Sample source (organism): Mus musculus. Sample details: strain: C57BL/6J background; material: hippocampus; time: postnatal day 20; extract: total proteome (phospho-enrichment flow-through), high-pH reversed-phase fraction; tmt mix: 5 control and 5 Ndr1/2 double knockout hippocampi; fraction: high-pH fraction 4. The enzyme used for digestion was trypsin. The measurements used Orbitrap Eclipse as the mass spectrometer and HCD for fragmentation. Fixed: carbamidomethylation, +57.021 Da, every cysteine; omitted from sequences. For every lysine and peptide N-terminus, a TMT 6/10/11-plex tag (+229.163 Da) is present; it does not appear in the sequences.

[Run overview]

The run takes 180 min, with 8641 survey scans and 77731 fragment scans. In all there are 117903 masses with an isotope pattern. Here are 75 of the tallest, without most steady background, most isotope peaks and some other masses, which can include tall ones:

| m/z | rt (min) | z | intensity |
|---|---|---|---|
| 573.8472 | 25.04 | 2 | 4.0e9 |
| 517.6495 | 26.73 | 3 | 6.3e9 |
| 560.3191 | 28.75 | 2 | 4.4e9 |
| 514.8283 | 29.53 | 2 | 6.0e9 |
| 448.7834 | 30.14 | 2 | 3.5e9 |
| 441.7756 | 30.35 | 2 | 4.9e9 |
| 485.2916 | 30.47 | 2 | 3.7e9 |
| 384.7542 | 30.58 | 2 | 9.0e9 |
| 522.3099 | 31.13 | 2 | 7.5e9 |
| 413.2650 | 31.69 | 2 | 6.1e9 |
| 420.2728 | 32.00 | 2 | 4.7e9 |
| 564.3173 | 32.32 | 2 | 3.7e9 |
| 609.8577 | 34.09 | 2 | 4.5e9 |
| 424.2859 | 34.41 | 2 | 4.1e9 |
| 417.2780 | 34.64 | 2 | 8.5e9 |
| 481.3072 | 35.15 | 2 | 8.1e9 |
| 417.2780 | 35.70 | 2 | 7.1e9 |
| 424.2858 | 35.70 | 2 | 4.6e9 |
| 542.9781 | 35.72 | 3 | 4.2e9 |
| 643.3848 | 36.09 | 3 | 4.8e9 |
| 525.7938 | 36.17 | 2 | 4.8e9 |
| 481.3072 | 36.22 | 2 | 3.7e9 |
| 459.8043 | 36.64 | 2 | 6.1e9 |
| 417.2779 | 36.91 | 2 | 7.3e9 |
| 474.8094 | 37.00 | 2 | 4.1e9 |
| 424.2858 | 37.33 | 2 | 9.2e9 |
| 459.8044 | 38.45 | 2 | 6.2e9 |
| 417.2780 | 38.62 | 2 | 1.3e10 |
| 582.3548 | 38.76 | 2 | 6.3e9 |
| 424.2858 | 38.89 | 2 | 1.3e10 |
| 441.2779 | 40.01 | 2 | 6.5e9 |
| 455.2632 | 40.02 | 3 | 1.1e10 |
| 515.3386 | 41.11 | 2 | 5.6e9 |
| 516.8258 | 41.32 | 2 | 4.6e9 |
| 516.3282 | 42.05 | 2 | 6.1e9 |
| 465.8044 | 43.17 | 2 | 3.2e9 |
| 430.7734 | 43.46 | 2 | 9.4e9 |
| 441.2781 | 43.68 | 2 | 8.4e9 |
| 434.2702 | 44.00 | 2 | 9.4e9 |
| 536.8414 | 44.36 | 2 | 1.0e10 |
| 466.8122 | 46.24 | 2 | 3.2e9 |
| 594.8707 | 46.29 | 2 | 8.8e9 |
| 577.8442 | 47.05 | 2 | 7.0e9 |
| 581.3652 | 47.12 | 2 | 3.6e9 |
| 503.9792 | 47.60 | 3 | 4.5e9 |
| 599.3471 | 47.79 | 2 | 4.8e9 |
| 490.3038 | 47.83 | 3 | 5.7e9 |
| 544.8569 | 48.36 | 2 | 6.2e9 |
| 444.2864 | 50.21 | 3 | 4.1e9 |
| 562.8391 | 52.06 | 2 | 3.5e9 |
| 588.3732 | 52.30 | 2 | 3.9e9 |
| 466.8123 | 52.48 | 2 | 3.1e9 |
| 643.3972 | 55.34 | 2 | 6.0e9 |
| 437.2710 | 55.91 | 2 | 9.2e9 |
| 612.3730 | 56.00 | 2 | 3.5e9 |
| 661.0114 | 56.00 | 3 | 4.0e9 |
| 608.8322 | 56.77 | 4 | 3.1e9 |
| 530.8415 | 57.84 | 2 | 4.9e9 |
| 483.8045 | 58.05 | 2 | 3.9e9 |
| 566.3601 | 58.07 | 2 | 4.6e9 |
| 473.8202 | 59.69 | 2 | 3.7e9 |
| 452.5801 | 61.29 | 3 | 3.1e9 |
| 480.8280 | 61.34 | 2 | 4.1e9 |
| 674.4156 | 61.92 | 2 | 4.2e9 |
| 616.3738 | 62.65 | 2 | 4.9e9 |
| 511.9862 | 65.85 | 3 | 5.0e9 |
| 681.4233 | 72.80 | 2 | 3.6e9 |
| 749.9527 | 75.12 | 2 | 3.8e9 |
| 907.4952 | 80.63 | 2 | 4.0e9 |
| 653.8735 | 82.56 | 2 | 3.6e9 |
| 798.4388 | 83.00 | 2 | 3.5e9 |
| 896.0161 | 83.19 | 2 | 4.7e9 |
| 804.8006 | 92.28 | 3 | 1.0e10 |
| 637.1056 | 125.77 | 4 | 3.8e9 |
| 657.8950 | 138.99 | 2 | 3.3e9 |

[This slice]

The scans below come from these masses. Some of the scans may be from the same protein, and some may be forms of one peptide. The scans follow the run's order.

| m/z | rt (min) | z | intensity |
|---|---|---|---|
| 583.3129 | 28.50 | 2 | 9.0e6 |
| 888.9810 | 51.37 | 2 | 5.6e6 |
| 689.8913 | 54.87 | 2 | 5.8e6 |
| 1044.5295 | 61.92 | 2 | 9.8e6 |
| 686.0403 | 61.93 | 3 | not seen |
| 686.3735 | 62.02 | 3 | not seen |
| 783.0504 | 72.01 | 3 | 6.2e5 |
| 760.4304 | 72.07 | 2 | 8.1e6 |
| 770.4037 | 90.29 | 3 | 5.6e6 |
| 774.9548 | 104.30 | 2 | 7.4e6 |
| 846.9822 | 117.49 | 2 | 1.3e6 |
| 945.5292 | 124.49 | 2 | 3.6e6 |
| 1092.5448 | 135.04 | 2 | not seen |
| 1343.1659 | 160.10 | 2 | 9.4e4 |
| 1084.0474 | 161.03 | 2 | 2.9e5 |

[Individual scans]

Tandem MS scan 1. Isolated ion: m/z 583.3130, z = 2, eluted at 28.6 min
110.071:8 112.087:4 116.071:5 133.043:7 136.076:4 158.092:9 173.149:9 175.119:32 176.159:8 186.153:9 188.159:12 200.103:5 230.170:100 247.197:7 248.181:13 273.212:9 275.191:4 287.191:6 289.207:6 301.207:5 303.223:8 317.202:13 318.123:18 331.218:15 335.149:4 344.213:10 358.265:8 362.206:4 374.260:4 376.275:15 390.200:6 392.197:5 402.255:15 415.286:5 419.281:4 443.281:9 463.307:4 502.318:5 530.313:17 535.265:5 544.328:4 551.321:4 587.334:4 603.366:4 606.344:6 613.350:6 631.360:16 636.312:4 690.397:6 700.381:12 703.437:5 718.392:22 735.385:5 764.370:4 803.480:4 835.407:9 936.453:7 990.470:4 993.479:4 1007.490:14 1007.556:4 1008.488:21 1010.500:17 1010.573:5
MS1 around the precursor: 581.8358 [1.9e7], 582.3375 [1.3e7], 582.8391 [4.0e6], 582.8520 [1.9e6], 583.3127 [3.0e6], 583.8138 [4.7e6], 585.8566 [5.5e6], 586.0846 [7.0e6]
Best candidate: TAQTSICR
Probability correct: 0.99
Source protein: HECT domain E3 ubiquitin protein ligase 4 (Hectd4, E9Q2E4)
Fragment annotation: 230.17 is cleaved tag | 175.12 is y1 | 718.39 is b5 | 318.12 is y2-NH3 | 530.31 is b3 | 631.36 is b4 | 331.22 is b1 | 402.26 is b2 | 700.38 is b5-H2O | 158.09 is y1-NH3 | 835.41 is y7 | 303.22 is a1 | 133.04 is immonium C(cam) | 690.40 is a5 | 613.35 is b4-H2O | 502.32 is a3 | 535.27 is y4 | 603.37 is a4 | 112.09 is immonium R-NH3 | 335.15 is y2 | 374.26 is a2 | 764.37 is y6 | 636.31 is y5

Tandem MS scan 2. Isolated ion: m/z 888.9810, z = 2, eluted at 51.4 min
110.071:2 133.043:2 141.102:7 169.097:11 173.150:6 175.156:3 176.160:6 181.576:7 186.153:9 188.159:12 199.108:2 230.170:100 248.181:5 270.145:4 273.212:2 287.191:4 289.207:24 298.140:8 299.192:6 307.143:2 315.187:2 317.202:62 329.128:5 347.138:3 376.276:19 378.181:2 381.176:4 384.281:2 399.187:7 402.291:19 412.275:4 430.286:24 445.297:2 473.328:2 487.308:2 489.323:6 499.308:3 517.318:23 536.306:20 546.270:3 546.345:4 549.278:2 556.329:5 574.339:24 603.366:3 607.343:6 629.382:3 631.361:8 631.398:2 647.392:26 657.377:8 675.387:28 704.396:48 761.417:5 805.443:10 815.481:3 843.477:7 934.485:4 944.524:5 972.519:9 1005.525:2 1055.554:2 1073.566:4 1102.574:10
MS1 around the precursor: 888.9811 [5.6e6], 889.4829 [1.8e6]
Best candidate: SISGTPAETPACK
Probability correct: 0.99
Source protein: HECT domain E3 ubiquitin protein ligase 4 (Hectd4, E9Q2E4)
Fragment annotation: 230.17 is cleaved tag | 317.20 is b1 | 704.40 is y4 | 675.39 is b5 | 647.39 is a5 | 289.21 is a1 | 574.34 is b4 | 430.29 is b2 | 517.32 is b3 | 536.31 is y2 | 376.28 is y1 | 402.29 is a2 | 169.10 is internal-PA | 1102.57 is y8 | 805.44 is y5 | 972.52 is b8 | 298.14 is internal-PAE | 657.38 is b5-H2O | 141.10 is internal-PA-CO | 399.19 is internal-TPAE | 843.48 is b7 | 489.32 is a3 | 607.34 is y3 | 329.13 is internal-PAC | 944.52 is a8 | 556.33 is b4-H2O | 270.15 is internal-TPA | 546.35 is a4 | 934.49 is y6 | 412.28 is b2-H2O | 1073.57 is b9 | 815.48 is a7 | 499.31 is b3-H2O | 1005.53 is y7 | 199.11 is internal-TP | 1055.55 is b9-H2O | 133.04 is immonium C(cam)

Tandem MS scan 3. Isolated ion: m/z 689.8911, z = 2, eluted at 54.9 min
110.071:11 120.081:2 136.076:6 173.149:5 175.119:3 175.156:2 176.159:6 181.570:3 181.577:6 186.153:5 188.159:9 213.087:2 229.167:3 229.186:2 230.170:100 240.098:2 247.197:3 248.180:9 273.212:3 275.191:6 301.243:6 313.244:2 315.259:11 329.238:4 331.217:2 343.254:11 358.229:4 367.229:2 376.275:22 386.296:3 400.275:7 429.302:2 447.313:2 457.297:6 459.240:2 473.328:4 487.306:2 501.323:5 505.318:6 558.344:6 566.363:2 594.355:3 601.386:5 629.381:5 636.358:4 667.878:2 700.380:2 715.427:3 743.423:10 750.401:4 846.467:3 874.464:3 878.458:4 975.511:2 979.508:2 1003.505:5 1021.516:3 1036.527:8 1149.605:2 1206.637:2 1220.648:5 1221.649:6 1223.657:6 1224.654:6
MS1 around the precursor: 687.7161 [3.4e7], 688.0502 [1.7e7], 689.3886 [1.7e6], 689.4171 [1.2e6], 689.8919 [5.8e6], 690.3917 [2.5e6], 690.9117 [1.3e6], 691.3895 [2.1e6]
Best candidate: LGTGANMEK
Probability correct: 0.99
Source protein: HECT domain E3 ubiquitin protein ligase 4 (Hectd4, E9Q2E4)
Fragment annotation: 230.17 is cleaved tag | 376.28 is y1 | 315.26 is a1 | 343.25 is b1 | 743.42 is b6 | 1036.53 is y8 | 400.28 is b2 | 505.32 is y2 | 558.34 is b4 | 629.38 is b5 | 601.39 is a5 | 1003.51 is b8 | 501.32 is b3 | 636.36 is y3 | 473.33 is a3 | 750.40 is y4 | 878.46 is y6 | 715.43 is a6 | 874.46 is b7 | 846.47 is a7 | 979.51 is y7 | 487.31 is y2-H2O | 975.51 is a8

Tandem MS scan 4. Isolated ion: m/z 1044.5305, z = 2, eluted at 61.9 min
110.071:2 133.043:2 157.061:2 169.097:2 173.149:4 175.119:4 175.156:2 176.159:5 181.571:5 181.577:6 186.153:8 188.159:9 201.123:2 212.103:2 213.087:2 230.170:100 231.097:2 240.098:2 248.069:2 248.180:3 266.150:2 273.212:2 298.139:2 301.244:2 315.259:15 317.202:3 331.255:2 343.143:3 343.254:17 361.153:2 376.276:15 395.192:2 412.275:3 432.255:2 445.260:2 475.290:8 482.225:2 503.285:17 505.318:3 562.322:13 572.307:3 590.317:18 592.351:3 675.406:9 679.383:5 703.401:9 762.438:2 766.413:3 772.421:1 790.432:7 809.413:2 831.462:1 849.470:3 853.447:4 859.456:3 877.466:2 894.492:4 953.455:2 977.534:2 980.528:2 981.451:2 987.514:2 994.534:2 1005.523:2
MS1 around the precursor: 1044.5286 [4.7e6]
Best candidate: LCSLSSQTESSSSEK
Probability correct: 0.99
Source protein: HECT domain E3 ubiquitin protein ligase 4 (Hectd4, E9Q2E4)
Fragment annotation: 230.17 is cleaved tag | 590.32 is b3 | 503.29 is b2 | 343.25 is b1 | 315.26 is a1 | 376.28 is y1 | 562.32 is a3 | 703.40 is b4 | 675.41 is a4 | 475.29 is a2 | 790.43 is b5 | 679.38 is y4 | 853.45 is y6 | 766.41 is y5 | 572.31 is b3-H2O | 592.35 is y3 | 505.32 is y2 | 849.47 is a6 | 343.14 is internal-CSL-H2O | 859.46 is b6-H2O | 248.07 is internal-CS | 877.47 is b6 | 231.10 is internal-TE | 987.51 is b7-H2O | 361.15 is internal-CSL | 1005.52 is b7 | 977.53 is a7 | 213.09 is internal-TE-H2O | 133.04 is immonium C(cam) | 762.44 is a5 | 201.12 is internal-SL | 772.42 is b5-H2O

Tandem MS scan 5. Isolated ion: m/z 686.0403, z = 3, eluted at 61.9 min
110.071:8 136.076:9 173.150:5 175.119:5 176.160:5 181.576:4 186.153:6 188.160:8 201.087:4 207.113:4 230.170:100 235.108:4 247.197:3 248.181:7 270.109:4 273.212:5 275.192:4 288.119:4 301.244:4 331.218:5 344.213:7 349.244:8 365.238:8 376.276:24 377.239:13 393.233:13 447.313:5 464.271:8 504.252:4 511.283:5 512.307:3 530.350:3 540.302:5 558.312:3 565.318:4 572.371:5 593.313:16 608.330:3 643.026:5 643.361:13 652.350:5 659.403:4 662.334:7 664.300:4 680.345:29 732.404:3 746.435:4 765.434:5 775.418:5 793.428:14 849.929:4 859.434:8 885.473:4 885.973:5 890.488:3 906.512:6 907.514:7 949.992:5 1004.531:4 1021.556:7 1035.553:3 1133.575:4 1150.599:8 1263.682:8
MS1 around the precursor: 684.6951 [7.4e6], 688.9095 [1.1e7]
Best candidate: YAESILENGSSSGRK
Probability correct: 0.99
Source protein: HECT domain E3 ubiquitin protein ligase 4 (Hectd4, E9Q2E4)
Fragment annotation: 230.17 is cleaved tag | 680.35 is b4 | 376.28 is y1 | 593.31 is b3 | 793.43 is b5 | 393.23 is b1 | 136.08 is immonium Y | 1263.68 is y10 | 1150.60 is y9 | 365.24 is a1 | 464.27 is b2 | 662.33 is b4-H2O | 1021.56 is y8 | 907.51 is y7 | 906.51 is b6 | 572.37 is y3-NH3 | 765.43 is a5 | 775.42 is b5-H2O | 511.28 is y8^2 | 652.35 is a4 | 659.40 is y4-NH3 | 201.09 is internal-AE | 746.44 is y5-NH3 | 1004.53 is y8-NH3 | 1133.58 is y9-NH3 | 565.32 is a3 | 288.12 is internal-AES | 270.11 is internal-AES-H2O | 732.40 is y12^2 | 890.49 is y7-NH3 | 1035.55 is b7

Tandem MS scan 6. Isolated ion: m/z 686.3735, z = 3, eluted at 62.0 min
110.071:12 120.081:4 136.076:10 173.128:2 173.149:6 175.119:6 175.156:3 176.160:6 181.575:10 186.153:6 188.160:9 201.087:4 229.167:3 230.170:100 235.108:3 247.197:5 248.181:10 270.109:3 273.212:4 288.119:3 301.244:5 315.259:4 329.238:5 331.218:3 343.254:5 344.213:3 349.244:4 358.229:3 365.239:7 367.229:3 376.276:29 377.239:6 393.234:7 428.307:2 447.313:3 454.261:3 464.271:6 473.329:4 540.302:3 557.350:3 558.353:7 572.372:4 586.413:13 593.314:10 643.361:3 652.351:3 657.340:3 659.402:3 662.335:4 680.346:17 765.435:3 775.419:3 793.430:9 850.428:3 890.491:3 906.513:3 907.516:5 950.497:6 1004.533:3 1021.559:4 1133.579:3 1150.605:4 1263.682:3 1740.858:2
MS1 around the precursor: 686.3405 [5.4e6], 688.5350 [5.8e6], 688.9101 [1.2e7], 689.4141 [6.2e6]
Best candidate: YAESILENGSSSGRK isolated at M+1
Probability correct: 0.99
Source protein: HECT domain E3 ubiquitin protein ligase 4 (Hectd4, E9Q2E4)
Fragment annotation: 230.17 is cleaved tag | 376.28 is y1 | 680.35 is b4 | 593.31 is b3 | 136.08 is immonium Y | 793.43 is b5 | 393.23 is b1 | 365.24 is a1 | 464.27 is b2 | 907.52 is y7 | 662.34 is b4-H2O | 1150.61 is y9 | 572.37 is y3-NH3 | 1021.56 is y8 | 1263.68 is y10 | 906.51 is b6 | 1133.58 is y9-NH3 | 1004.53 is y8-NH3 | 765.44 is a5 | 270.11 is internal-AES-H2O | 288.12 is internal-AES | 775.42 is b5-H2O | 454.26 is y7^2 | 652.35 is a4 | 890.49 is y7-NH3 | 659.40 is y4-NH3

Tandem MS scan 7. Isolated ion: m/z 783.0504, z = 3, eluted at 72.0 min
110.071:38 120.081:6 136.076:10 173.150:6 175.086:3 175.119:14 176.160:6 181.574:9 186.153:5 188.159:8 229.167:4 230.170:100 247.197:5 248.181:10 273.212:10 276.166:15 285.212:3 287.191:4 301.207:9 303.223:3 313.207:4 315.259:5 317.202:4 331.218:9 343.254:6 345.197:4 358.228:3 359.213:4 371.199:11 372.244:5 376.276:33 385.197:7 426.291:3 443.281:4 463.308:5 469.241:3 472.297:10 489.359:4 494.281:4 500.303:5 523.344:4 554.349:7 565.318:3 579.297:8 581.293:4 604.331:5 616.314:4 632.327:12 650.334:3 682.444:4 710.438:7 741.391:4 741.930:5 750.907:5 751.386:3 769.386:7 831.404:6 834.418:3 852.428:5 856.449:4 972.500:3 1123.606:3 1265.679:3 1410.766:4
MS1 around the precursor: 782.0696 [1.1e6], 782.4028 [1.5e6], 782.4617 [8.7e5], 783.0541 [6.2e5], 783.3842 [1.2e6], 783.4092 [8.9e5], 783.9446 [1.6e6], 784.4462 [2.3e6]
Best candidate: no confident match
Part of the spectrum fits: AAAGPLPPISADTR, 2+, precursor 783.45. Ions: 175.12 is y1 | 276.17 is y2 | 372.24 is b2 | 443.28 is b3 | 500.30 is b4 | 710.44 is b6 | 856.45 is y8 | 1123.61 is y11 | 1265.68 is y13

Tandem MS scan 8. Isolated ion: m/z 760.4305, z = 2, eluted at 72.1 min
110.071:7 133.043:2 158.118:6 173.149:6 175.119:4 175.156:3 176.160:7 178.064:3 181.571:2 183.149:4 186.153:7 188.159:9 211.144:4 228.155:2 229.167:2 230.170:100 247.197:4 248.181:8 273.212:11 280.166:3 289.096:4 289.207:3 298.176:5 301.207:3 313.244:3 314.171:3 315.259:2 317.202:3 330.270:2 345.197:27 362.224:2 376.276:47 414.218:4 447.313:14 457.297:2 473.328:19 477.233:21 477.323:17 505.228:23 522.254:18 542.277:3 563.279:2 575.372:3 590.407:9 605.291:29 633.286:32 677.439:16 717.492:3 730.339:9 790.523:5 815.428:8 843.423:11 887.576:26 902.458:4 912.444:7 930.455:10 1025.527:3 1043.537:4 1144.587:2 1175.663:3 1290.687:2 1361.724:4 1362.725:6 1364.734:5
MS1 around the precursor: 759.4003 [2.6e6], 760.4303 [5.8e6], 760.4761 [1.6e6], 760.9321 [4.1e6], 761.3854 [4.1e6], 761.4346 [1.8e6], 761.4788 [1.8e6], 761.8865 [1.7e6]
Best candidate: DCQPLSLTK
Probability correct: 0.99
Source protein: HECT domain E3 ubiquitin protein ligase 4 (Hectd4, E9Q2E4)
Fragment annotation: 230.17 is cleaved tag | 376.28 is y1 | 633.29 is b3 | 605.29 is a3 | 345.20 is b1 | 887.58 is y6 | 505.23 is b2 | 477.23 is a2 | 477.32 is y2 | 677.44 is y4 | 843.42 is b5 | 930.46 is b6 | 590.41 is y3 | 730.34 is b4 | 815.43 is a5 | 912.44 is b6-H2O | 298.18 is internal-PLS | 790.52 is y5 | 902.46 is a6 | 1043.54 is b7 | 211.14 is internal-PL | 183.15 is internal-PL-CO | 289.10 is internal-CQ | 317.20 is a1 | 280.17 is internal-PLS-H2O | 1025.53 is b7-H2O | 1175.66 is y8 | 1144.59 is b8 | 133.04 is immonium C(cam)

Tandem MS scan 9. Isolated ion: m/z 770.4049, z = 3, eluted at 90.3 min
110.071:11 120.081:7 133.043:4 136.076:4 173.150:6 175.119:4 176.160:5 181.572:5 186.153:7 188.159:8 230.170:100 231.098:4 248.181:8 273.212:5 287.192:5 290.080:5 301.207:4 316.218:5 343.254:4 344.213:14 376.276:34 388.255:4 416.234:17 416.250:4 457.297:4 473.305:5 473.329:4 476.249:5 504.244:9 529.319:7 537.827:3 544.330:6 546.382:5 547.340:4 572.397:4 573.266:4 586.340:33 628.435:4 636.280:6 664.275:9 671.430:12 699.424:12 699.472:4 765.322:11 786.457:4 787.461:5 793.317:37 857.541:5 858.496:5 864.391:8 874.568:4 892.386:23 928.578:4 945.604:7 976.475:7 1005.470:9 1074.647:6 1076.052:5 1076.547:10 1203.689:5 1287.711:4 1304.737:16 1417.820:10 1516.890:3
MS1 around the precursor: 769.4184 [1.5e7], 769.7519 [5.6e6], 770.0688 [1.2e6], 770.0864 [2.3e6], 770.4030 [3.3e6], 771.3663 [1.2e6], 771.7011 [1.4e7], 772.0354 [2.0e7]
Best candidate: GGCCEVITEEASAALRK
Probability correct: 0.99
Source protein: HECT domain E3 ubiquitin protein ligase 4 (Hectd4, E9Q2E4)
Fragment annotation: 230.17 is cleaved tag | 793.32 is b5 | 376.28 is y1 | 892.39 is b6 | 1304.74 is y10 | 344.21 is b2 | 765.32 is a5 | 1417.82 is y11 | 504.24 is b3 | 664.28 is b4 | 1005.47 is b7 | 864.39 is a6 | 945.60 is y7 | 529.32 is y8-NH3^2 | 1074.65 is y8 | 636.28 is a4 | 476.25 is a3 | 857.54 is y6-NH3 | 316.22 is a2 | 287.19 is b1 | 1203.69 is y9 | 473.31 is y7^2 | 133.04 is immonium C(cam) | 628.44 is y3-NH3 | 1287.71 is y10-NH3 | 928.58 is y7-NH3 | 874.57 is y6 | 699.47 is y4-NH3 | 537.83 is y8^2 | 1516.89 is y12

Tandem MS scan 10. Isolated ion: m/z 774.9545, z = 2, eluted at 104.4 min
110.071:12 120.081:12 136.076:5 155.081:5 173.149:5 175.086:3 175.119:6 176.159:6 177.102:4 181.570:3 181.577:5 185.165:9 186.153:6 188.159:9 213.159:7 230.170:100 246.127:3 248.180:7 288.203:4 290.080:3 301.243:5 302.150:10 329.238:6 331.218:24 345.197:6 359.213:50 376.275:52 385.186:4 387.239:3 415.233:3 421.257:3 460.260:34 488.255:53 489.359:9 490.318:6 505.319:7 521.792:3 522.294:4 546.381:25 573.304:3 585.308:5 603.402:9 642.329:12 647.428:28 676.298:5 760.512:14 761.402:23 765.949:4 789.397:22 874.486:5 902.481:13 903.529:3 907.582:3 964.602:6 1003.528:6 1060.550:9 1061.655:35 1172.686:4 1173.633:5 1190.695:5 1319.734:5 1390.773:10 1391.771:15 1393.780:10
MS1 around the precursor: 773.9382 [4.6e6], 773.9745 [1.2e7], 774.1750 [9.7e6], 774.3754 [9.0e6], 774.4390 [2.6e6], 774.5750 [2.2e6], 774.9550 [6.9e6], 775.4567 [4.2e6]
Best candidate: EEPGFLTGLK
Probability correct: 0.99
Source protein: HECT domain E3 ubiquitin protein ligase 4 (Hectd4, E9Q2E4)
Fragment annotation: 230.17 is cleaved tag | 488.26 is b2 | 376.28 is y1 | 359.21 is b1 | 1061.66 is y8 | 460.26 is a2 | 647.43 is y4 | 546.38 is y3 | 331.22 is a1 | 761.40 is a5 | 789.40 is b5 | 760.51 is y5 | 902.48 is b6 | 642.33 is b4 | 120.08 is immonium F | 302.15 is internal-PGF | 1060.55 is b8 | 489.36 is y2 | 964.60 is y7 | 1003.53 is b7 | 155.08 is internal-PG | 1173.63 is b9 | 585.31 is b3 | 1190.70 is y9 | 874.49 is a6 | 1172.69 is y9-H2O | 765.95 is parent-H2O^2 | 415.23 is internal-PGFL | 907.58 is y6 | 573.30 is internal-PGFLTG

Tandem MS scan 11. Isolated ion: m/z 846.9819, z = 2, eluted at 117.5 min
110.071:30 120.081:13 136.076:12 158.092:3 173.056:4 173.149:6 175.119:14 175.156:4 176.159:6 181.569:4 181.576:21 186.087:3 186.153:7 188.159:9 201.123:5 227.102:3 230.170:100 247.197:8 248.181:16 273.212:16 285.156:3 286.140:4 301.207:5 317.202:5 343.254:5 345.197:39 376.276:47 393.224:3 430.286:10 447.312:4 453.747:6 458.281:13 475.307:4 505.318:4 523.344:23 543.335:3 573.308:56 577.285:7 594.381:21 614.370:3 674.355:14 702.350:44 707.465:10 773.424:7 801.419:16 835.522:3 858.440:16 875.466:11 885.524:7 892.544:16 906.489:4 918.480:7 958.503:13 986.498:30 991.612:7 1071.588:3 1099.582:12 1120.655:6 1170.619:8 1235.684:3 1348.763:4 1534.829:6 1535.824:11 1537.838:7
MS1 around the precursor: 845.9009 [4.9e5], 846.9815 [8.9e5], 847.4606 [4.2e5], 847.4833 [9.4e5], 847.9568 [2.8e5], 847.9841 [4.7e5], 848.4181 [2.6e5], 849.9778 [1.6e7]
Best candidate: DLDEVGQLAFK
Probability correct: 0.99
Source protein: Activating signal cointegrator 1 complex subunit 3 (Ascc3, E9PZJ8)
Fragment annotation: 230.17 is cleaved tag | 573.31 is b3 | 376.28 is y1 | 702.35 is b4 | 345.20 is b1 | 986.50 is b7 | 523.34 is y2 | 594.38 is y3 | 801.42 is b5 | 892.54 is y6 | 858.44 is b6 | 674.36 is a4 | 958.50 is a7 | 120.08 is immonium F | 458.28 is b2 | 1099.58 is b8 | 707.47 is y4 | 430.29 is a2 | 1170.62 is b9 | 773.42 is a5 | 991.61 is y7 | 1120.66 is y8 | 317.20 is a1 | 1348.76 is y10 | 286.14 is internal-EVG | 835.52 is y5 | 1071.59 is a8 | 285.16 is internal-VGQ | 1235.68 is y9 | 186.09 is internal-GQ | 158.09 is internal-GQ-CO

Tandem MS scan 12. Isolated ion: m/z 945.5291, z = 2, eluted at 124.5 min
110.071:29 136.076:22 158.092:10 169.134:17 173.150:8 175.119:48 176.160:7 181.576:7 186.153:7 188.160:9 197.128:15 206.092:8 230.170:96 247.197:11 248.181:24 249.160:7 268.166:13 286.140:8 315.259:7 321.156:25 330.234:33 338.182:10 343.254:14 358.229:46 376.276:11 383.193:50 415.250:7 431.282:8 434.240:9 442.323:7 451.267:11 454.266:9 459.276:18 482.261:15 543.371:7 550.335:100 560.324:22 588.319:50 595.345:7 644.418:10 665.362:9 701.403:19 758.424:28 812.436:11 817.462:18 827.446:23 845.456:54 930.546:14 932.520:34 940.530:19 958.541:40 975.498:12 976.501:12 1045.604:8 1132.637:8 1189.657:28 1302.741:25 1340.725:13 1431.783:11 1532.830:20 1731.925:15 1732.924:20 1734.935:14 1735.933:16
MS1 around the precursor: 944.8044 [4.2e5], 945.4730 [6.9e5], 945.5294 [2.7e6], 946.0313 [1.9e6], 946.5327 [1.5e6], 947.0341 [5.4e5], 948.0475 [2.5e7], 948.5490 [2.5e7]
Best candidate: QTELGSLPVADVLYR
Probability correct: 0.99
Source protein: HECT domain E3 ubiquitin protein ligase 4 (Hectd4, E9Q2E4)
Fragment annotation: 550.34 is y4 | 230.17 is cleaved tag | 845.46 is b6 | 383.19 is internal-PVAD | 588.32 is b3 | 175.12 is y1 | 358.23 is b1 | 958.54 is b7 | 932.52 is y8 | 330.23 is a1 | 1189.66 is y11 | 758.42 is b5 | 1302.74 is y12 | 321.16 is y2-NH3 | 827.45 is b6-H2O | 136.08 is immonium Y | 560.32 is a3 | 1532.83 is y14 | 940.53 is b7-H2O | 701.40 is b4 | 817.46 is y7-H2O | 459.28 is b2 | 169.13 is internal-PV-CO | 197.13 is internal-PV | 482.26 is internal-PVADV | 930.55 is a7 | 268.17 is internal-PVA | 1340.73 is b11 | 1431.78 is y13 | 451.27 is y3 | 158.09 is y1-NH3 | 338.18 is y2 | 665.36 is y5 | 434.24 is y3-NH3 | 1045.60 is y9 | 431.28 is a2 | 1132.64 is y10 | 286.14 is internal-VAD | 595.35 is internal-PVADVL

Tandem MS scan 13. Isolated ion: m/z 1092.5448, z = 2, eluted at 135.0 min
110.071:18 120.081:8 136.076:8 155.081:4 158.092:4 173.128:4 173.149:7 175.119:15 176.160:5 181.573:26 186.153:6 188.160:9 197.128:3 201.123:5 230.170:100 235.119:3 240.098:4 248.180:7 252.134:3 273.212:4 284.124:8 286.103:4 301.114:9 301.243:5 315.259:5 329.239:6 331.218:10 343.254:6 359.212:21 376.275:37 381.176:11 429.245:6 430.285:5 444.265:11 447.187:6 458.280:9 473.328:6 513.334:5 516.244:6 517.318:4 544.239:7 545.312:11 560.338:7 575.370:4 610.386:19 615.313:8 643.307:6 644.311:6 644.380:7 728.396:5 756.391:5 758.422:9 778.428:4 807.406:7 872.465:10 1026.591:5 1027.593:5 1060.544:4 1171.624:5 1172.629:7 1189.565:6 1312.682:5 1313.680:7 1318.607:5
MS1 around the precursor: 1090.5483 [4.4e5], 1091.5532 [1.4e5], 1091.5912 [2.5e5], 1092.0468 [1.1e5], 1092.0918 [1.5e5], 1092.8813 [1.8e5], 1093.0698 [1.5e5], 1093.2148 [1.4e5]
Best candidate: EVSFDGNDLENM(ox)VLSLR isolated at M+1
Probability correct: 0.50
Source protein: HECT domain E3 ubiquitin protein ligase 4 (Hectd4, E9Q2E4), if the peptide is right
Fragment annotation: 230.17 is cleaved tag | 359.21 is b1 | 175.12 is y1 | 545.31 is b3 | 331.22 is a1 | 458.28 is b2 | 120.08 is immonium F | 807.41 is b5 | 1313.68 is y12-CH4SO 13C | 1189.57 is b9-NH3 | 430.29 is a2 | 1318.61 is b10-NH3 | 1027.59 is y9-CH4SO 13C | 1312.68 is y12-CH4SO | 1026.59 is y9-CH4SO | 158.09 is y1-NH3 | 517.32 is a3

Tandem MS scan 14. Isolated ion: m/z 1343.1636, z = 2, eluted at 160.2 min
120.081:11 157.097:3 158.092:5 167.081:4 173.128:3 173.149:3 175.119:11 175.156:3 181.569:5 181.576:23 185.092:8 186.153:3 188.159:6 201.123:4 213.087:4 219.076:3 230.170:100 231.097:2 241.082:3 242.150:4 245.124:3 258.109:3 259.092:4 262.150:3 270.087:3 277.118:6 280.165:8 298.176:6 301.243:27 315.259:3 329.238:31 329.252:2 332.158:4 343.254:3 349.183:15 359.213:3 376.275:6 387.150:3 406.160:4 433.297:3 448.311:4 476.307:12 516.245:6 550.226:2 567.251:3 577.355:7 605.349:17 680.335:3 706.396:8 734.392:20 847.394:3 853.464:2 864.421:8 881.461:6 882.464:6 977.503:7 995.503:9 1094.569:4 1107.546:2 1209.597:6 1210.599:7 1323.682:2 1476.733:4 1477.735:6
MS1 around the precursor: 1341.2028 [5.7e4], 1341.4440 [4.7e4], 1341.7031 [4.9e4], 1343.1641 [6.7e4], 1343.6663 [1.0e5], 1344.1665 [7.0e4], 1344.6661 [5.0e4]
Best candidate: not identified

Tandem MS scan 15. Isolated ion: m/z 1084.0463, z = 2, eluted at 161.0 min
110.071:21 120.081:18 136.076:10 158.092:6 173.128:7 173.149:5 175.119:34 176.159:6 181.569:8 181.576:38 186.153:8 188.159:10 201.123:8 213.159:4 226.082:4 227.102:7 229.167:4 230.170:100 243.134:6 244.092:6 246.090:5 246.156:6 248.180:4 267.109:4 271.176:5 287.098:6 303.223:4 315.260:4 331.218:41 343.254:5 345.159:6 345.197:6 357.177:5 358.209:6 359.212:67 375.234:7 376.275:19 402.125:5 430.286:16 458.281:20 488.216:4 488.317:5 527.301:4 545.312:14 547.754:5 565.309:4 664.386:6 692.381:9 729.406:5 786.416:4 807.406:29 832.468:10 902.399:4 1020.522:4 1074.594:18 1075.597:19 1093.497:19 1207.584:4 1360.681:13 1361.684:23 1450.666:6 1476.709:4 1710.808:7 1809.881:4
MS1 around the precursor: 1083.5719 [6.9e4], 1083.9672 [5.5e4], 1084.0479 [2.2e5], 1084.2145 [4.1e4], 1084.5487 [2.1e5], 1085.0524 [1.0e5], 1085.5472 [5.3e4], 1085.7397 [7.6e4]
Best candidate: EVSFDGNDLENMVLSLR
Probability correct: 0.99
Source protein: HECT domain E3 ubiquitin protein ligase 4 (Hectd4, E9Q2E4)
Fragment annotation: 230.17 is cleaved tag | 359.21 is b1 | 331.22 is a1 | 175.12 is y1 | 807.41 is b5 | 458.28 is b2 | 1075.60 is y9 13C | 1093.50 is b8 | 1074.59 is y9 | 120.08 is immonium F | 430.29 is a2 | 545.31 is b3 | 1360.68 is y12 | 832.47 is y7 | 692.38 is b4 | 201.12 is internal-LS | 173.13 is internal-LS-CO | 375.23 is y3 | 244.09 is internal-EN | 664.39 is a4 | 243.13 is internal-LE | 345.16 is internal-NMV | 358.21 is y3-NH3 | 158.09 is y1-NH3 | 287.10 is internal-DGN | 357.18 is internal-LEN | 488.32 is y4 | 246.09 is internal-NM | 271.18 is y2-NH3 | 402.13 is internal-DGND | 527.30 is b3-H2O | 226.08 is internal-EN-H2O | 213.16 is internal-VL | 488.22 is internal-LENM

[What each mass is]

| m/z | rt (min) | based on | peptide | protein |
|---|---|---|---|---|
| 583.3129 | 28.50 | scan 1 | TAQTSICR | Hectd4 |
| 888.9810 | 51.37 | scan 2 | SISGTPAETPACK | Hectd4 |
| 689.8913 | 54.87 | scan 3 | LGTGANMEK | Hectd4 |
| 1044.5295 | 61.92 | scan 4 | LCSLSSQTESSSSEK | Hectd4 |
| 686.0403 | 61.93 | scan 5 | YAESILENGSSSGRK | Hectd4 |
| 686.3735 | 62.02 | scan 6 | YAESILENGSSSGRK isolated at M+1 | Hectd4 |
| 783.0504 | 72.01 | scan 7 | unlabelled | - |
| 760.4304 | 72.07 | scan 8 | DCQPLSLTK | Hectd4 |
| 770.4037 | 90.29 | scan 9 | GGCCEVITEEASAALRK | Hectd4 |
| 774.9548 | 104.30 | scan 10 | EEPGFLTGLK | Hectd4 |
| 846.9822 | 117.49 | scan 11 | DLDEVGQLAFK | Ascc3 |
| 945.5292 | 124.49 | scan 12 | QTELGSLPVADVLYR | Hectd4 |
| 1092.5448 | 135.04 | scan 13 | EVSFDGNDLENM(ox)VLSLR isolated at M+1 (uncertain) | Hectd4, if the peptide is right |
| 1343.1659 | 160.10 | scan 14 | unlabelled | - |
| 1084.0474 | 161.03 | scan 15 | EVSFDGNDLENMVLSLR | Hectd4 |

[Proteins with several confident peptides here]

- Scans 1, 2, 3, 4, 5, 6, 8, 9, 10, 12 and 15: 10 peptides of HECT domain E3 ubiquitin protein ligase 4 (Hectd4, E9Q2E4). These scans cover residues 181-189, 251-265, 1050-1059, 1431-1447, 1496-1508, 1721-1735, 1982-1990, 2001-2017, 2053-2060 and 2128-2142 of its 4418 residues. Scan 13 may belong here too.